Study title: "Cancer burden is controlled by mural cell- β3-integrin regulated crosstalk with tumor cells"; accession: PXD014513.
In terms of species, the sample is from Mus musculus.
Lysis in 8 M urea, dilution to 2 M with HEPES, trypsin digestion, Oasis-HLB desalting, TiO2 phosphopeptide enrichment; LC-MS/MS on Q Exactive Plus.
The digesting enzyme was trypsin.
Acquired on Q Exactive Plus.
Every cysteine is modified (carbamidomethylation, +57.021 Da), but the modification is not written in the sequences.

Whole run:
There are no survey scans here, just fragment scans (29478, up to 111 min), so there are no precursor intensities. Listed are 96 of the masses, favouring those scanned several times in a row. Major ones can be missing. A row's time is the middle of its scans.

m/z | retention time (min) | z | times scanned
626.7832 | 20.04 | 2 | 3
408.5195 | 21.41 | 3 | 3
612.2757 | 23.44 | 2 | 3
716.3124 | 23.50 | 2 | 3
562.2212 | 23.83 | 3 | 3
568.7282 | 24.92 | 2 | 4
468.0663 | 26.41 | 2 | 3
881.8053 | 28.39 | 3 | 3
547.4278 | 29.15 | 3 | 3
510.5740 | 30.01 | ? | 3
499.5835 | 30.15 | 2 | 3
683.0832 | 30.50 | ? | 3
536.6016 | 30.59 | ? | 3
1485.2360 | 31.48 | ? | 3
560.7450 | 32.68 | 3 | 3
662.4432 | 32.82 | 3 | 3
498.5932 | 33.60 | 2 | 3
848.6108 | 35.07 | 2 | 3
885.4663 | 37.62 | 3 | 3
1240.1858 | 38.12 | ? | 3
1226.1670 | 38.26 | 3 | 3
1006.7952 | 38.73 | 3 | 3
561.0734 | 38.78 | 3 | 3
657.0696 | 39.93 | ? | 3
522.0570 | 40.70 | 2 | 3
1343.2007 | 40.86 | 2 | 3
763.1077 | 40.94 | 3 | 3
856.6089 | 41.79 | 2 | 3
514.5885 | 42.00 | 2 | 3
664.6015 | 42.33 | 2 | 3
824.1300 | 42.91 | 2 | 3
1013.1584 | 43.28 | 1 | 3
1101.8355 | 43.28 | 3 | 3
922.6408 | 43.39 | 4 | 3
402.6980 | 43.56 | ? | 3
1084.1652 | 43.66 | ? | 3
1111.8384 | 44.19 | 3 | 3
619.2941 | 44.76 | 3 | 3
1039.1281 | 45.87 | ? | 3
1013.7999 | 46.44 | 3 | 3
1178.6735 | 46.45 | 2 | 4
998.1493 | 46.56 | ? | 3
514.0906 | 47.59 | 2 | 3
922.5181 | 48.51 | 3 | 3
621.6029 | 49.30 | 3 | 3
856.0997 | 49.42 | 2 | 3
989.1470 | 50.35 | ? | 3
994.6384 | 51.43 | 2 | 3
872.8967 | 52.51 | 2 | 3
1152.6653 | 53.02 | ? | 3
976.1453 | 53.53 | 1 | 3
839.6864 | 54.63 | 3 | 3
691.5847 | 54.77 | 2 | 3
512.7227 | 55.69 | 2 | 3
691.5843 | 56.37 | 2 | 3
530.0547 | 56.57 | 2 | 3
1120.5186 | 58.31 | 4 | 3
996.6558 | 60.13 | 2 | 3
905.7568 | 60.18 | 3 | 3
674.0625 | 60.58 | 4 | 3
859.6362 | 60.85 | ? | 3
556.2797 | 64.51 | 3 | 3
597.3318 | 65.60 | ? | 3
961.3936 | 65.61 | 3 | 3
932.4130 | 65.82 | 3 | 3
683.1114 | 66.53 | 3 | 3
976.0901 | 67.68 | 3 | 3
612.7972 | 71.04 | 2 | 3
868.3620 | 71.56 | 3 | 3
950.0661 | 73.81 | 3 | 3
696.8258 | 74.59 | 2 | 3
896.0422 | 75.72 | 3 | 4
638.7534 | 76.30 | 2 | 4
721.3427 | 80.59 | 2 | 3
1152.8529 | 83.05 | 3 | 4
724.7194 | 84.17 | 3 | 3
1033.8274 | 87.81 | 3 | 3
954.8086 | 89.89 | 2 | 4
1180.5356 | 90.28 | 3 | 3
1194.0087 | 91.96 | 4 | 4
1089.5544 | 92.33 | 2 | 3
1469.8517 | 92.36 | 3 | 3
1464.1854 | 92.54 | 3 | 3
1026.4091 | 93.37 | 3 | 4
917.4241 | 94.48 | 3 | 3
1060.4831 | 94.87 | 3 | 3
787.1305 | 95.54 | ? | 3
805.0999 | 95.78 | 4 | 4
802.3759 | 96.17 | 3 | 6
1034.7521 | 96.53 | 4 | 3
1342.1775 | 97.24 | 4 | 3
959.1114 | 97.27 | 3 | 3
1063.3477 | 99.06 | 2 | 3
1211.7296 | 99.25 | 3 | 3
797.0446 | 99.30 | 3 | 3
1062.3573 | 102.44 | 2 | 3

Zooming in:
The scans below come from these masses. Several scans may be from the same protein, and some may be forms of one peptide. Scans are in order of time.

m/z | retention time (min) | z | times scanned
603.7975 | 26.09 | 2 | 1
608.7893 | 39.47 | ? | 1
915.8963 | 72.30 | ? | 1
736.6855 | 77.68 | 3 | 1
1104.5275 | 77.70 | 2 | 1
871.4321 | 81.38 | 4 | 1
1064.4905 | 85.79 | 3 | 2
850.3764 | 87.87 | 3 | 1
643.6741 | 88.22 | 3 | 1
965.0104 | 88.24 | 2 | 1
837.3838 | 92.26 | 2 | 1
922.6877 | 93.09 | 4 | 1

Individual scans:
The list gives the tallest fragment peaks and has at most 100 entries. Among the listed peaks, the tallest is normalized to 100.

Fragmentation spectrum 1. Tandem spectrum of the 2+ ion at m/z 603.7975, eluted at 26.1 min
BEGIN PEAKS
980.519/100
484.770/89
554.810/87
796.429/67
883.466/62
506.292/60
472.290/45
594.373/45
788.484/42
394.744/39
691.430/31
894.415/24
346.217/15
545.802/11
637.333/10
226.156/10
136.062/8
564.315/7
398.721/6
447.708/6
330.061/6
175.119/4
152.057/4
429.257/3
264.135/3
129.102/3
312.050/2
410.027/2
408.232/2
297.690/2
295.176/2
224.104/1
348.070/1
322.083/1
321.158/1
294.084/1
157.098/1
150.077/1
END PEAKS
Possible sequences: {"KPSPSAS[+79.9663]PTVR": 0.75, "KPSPS[+79.9663]ASPTVR": 0.20}
From: MICAL-like protein 1 (Micall1, Q8BGT6)
Matched peaks (first sequence): {"y1": 175.119, "b2": 226.156, "b3-H2O": 295.176, "y8-H3PO4^2": 398.721, "y8^2": 447.708, "y4": 472.290, "prec-H3PO4^2": 554.810, "b7-H3PO4": 637.333, "y8-H3PO4": 796.429, "y9-H3PO4": 883.466, "y8": 894.415, "y10-H3PO4": 980.519}

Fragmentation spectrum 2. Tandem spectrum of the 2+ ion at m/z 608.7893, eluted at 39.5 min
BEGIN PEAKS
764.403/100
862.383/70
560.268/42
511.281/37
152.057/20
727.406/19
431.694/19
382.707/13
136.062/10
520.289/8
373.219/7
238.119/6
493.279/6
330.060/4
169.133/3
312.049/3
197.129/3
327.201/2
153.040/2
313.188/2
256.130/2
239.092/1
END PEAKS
Possible sequences: {"ASPVPGPGT[+79.9663]PTR": 0.80, "something else": 0.20}
From: TBC1 domain family member 10B (Tbc1d10b, Q8BHL3), if the peptide is right
Matched peaks: {"int. PV-CO": 169.133, "int. PV": 197.129, "b3-H2O": 238.119, "b3": 256.130, "y3": 373.219, "y8-H3PO4^2": 382.707, "y8^2": 431.694, "y8-H3PO4": 764.403, "y8": 862.383}

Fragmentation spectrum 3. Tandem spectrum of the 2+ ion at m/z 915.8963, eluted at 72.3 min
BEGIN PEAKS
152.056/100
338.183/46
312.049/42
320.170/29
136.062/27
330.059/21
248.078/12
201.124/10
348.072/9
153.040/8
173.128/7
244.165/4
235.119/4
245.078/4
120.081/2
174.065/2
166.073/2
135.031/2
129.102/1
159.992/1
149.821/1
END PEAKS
Possible sequences: {"SLHPWYGIT[+79.9663]PTSS[+79.9663]PK": 0.20, "SLHPWYGIT[+79.9663]PTS[+79.9663]SPK": 0.10, "SLHPWYGITPTS[+79.9663]S[+79.9663]PK": 0.05, "SLHPWY[+79.9663]GITPTSS[+79.9663]PK": 0.05, "something else": 0.60}
From: MICAL-like protein 1 (Micall1, Q8BGT6), if the peptide is right
Matched peaks (first sequence): {"y1-H2O": 129.102, "a2": 173.128, "b2": 201.124, "y2": 244.165, "b3-H2O": 320.170, "b3": 338.183}

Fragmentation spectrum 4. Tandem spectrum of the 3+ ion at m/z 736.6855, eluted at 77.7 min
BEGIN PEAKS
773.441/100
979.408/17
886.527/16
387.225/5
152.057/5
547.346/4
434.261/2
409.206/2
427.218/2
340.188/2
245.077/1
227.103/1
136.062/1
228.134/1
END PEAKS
Possible sequences: {"ATS[+79.9663]PSNNVDEVQIPEISLSK": 0.40, "ATSPS[+79.9663]NNVDEVQIPEISLSK": 0.10, "AT[+79.9663]SPSNNVDEVQIPEISLSK": 0.05, "something else": 0.45}
From: Lysine-rich nucleolar protein 1 (Knop1, Q9Z2Q2), if the peptide is right
Matched peaks (first sequence): {"int. PE": 227.103, "int. VQ": 228.134, "int. DE": 245.077, "int. IPE": 340.188, "y7^2": 387.225, "int. PEIS": 427.218, "y4": 434.261, "y5": 547.346, "y7": 773.441, "y8": 886.527}

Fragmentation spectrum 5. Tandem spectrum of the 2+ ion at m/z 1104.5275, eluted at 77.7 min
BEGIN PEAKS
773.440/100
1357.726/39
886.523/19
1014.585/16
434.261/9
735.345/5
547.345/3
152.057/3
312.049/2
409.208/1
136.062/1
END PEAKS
Possible sequences: {"ATS[+79.9663]PSNNVDEVQIPEISLSK": 0.70, "ATSPS[+79.9663]NNVDEVQIPEISLSK": 0.10, "AT[+79.9663]SPSNNVDEVQIPEISLSK": 0.10}
From: Lysine-rich nucleolar protein 1 (Knop1, Q9Z2Q2)
Matched peaks (first sequence): {"y4": 434.261, "y5": 547.345, "y7": 773.440, "y8": 886.523, "y9": 1014.585, "y12": 1357.726}

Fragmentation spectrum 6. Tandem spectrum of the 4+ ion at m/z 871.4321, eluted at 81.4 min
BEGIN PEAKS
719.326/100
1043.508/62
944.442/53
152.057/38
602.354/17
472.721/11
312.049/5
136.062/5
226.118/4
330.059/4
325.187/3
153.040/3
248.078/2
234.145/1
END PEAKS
Possible sequences: {"RAS[+79.9663]AGPVPGAVVIAEGLHPSLPS[+79.9663]PTGNSTPLGTSK": 0.20, "RAS[+79.9663]AGPVPGAVVIAEGLHPSLPSPTGNST[+79.9663]PLGTSK": 0.15, "RAS[+79.9663]AGPVPGAVVIAEGLHPSLPSPTGNS[+79.9663]TPLGTSK": 0.10, "RAS[+79.9663]AGPVPGAVVIAEGLHPS[+79.9663]LPSPTGNSTPLGTSK": 0.05, "something else": 0.50}
From: TBC1 domain family member 10B (Tbc1d10b, Q8BHL3), if the peptide is right
Matched peaks (first sequence): {"int. AGP": 226.118, "y2": 234.145, "int. AGPV": 325.187, "b10^2": 472.721, "y6": 602.354, "b7": 719.326, "b10": 944.442, "b11": 1043.508}

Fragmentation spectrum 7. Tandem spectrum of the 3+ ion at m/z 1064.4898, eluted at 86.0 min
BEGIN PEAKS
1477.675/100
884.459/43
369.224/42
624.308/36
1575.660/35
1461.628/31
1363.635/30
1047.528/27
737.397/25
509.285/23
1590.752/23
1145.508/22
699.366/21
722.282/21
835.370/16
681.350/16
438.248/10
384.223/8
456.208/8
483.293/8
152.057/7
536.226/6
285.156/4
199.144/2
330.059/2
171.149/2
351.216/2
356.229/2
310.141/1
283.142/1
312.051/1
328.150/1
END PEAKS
Possible sequences: {"VVANVSEPETQYSVLNSNDYFIDAS[+79.9663]PPR": 0.99}
From: Lysine-rich nucleolar protein 1 (Knop1, Q9Z2Q2)
Matched peaks: {"a2": 171.149, "b2": 199.144, "int. VAN": 285.156, "int. PET-H2O": 310.141, "int. PET": 328.150, "y3-H2O": 351.216, "a4": 356.229, "y3": 369.224, "b4": 384.223, "y4-H3PO4": 438.248, "int. PETQ": 456.208, "b5": 483.293, "y5-H3PO4": 509.285, "y4": 536.226, "y6-H3PO4": 624.308, "b7-H2O": 681.350, "b7": 699.366, "y6": 722.282, "y7-H3PO4": 737.397, "y7": 835.370, "y8-H3PO4": 884.459, "y9-H3PO4": 1047.528, "y9": 1145.508, "y12-H3PO4": 1363.635, "y12": 1461.628, "y13-H3PO4": 1477.675, "y13": 1575.660, "y14-H3PO4": 1590.752}

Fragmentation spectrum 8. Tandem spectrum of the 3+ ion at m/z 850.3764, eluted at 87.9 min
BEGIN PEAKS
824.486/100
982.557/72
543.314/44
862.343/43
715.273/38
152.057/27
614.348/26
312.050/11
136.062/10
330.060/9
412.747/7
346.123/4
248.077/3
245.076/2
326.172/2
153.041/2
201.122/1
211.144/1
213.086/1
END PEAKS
Possible sequences: {"AGS[+79.9663]EECVFYTDEVASPLAPDLAK": 0.85, "something else": 0.15}
From: Protein MTSS 2 (Mtss2, Q6P9S0)
Matched peaks: {"y2-NH3": 201.122, "int. PL": 211.144, "int. PD": 213.086, "int. DE": 245.076, "int. PDL": 326.172, "int. TDE": 346.123, "y8^2": 412.747, "y5": 543.314, "y6": 614.348, "b7-H3PO4": 715.273, "y8": 824.486, "b8-H3PO4": 862.343, "y10": 982.557}

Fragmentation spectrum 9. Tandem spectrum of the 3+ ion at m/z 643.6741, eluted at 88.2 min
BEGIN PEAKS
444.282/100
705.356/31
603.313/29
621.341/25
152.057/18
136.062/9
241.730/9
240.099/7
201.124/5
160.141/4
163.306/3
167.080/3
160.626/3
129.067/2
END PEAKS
Possible sequences: {"QQPPLGPSSSLLS[+79.9663]LPSLK": 0.20, "QQPPLGPSSS[+79.9663]LLSLPSLK": 0.15, "QQPPLGPSS[+79.9663]SLLSLPSLK": 0.10, "QQPPLGPS[+79.9663]SSLLSLPSLK": 0.10, "something else": 0.45}
From: TBC1 domain family member 10B (Tbc1d10b, Q8BHL3), if the peptide is right
Matched peaks (first sequence): {"int. SL": 201.124, "b2-NH3": 240.099, "y4": 444.282, "b6-H2O": 603.313, "b6": 621.341}

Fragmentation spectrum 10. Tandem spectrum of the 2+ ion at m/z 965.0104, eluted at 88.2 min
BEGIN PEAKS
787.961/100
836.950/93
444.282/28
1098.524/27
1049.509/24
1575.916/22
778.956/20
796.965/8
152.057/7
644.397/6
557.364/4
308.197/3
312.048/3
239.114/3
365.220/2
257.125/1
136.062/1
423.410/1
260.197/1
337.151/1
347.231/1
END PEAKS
Possible sequences: {"QQPPLGPSSS[+79.9663]LLSLPSLK": 0.35, "QQPPLGPSS[+79.9663]SLLSLPSLK": 0.30, "QQPPLGPS[+79.9663]SSLLSLPSLK": 0.20}
From: TBC1 domain family member 10B (Tbc1d10b, Q8BHL3)
Matched peaks (first sequence): {"b2-H2O": 239.114, "b2": 257.125, "y2": 260.197, "int. PPL": 308.197, "b3-NH3": 337.151, "y3": 347.231, "int. PPLG": 365.220, "y4": 444.282, "y5": 557.364, "y6": 644.397, "y16-H3PO4^2": 787.961, "y16^2": 836.950}

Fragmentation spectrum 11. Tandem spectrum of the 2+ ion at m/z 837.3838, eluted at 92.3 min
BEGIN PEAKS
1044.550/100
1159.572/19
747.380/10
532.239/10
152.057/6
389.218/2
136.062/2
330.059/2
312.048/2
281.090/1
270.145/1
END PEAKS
Possible sequences: {"S[+79.9663]LSFDPSLGLCELR": 0.80, "SLS[+79.9663]FDPSLGLCELR": 0.05}
From: E3 ubiquitin-protein ligase Mdm2 (Mdm2, P23804)
Matched peaks (first sequence): {"b3-H3PO4": 270.145, "b2": 281.090, "b5-H3PO4": 532.239, "y6": 747.380, "y9": 1044.550, "y10": 1159.572}

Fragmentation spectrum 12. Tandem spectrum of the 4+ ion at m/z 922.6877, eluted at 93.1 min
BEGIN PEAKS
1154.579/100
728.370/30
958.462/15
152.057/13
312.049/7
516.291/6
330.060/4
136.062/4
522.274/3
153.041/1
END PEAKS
Possible sequences: {"SLPVHTS[+79.9663]PQNMLMFQQPEFQLPVTEPDINNR": 0.40, "S[+79.9663]LPVHTSPQNMLMFQQPEFQLPVTEPDINNR": 0.15, "something else": 0.45}
From: Protein Smaug homolog 1 (Samd4a, Q8CBY1), if the peptide is right
Matched peaks (first sequence): {"y4": 516.291, "b10-H3PO4^2": 522.274, "y6": 728.370, "y8": 958.462, "y10": 1154.579}

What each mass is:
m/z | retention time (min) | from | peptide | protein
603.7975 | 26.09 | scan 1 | KPSPSAS[+79.9663]PTVR (site uncertain) | Micall1
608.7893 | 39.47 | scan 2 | ASPVPGPGT[+79.9663]PTR (uncertain) | Tbc1d10b, if the peptide is right
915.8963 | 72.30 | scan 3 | SLHPWYGIT[+79.9663]PTSS[+79.9663]PK (only a guess) | Micall1, if the peptide is right
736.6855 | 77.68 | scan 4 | ATS[+79.9663]PSNNVDEVQIPEISLSK (only a guess) | Knop1, if the peptide is right
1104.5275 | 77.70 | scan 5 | ATS[+79.9663]PSNNVDEVQIPEISLSK (site uncertain) | Knop1
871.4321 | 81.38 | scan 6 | RAS[+79.9663]AGPVPGAVVIAEGLHPSLPS[+79.9663]PTGNSTPLGTSK (only a guess) | Tbc1d10b, if the peptide is right
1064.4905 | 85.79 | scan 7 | VVANVSEPETQYSVLNSNDYFIDAS[+79.9663]PPR | Knop1
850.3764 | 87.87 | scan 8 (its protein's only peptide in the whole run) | AGS[+79.9663]EECVFYTDEVASPLAPDLAK | Mtss2 (rests on one peptide)
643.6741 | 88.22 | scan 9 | QQPPLGPSSSLLS[+79.9663]LPSLK (only a guess) | Tbc1d10b, if the peptide is right
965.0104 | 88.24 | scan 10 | QQPPLGPSSS[+79.9663]LLSLPSLK (site uncertain) | Tbc1d10b
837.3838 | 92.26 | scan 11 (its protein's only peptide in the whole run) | S[+79.9663]LSFDPSLGLCELR (site uncertain) | Mdm2 (rests on one peptide)
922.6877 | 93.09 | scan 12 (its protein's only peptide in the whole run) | SLPVHTS[+79.9663]PQNMLMFQQPEFQLPVTEPDINNR (only a guess) | Samd4a, if the peptide is right (rests on one peptide)

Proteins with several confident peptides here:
- Scans 5 and 7: 2 peptides of Lysine-rich nucleolar protein 1 (Knop1, Q9Z2Q2). These scans cover residues 27-74 of its 478 residues. Scan 4 may belong here too.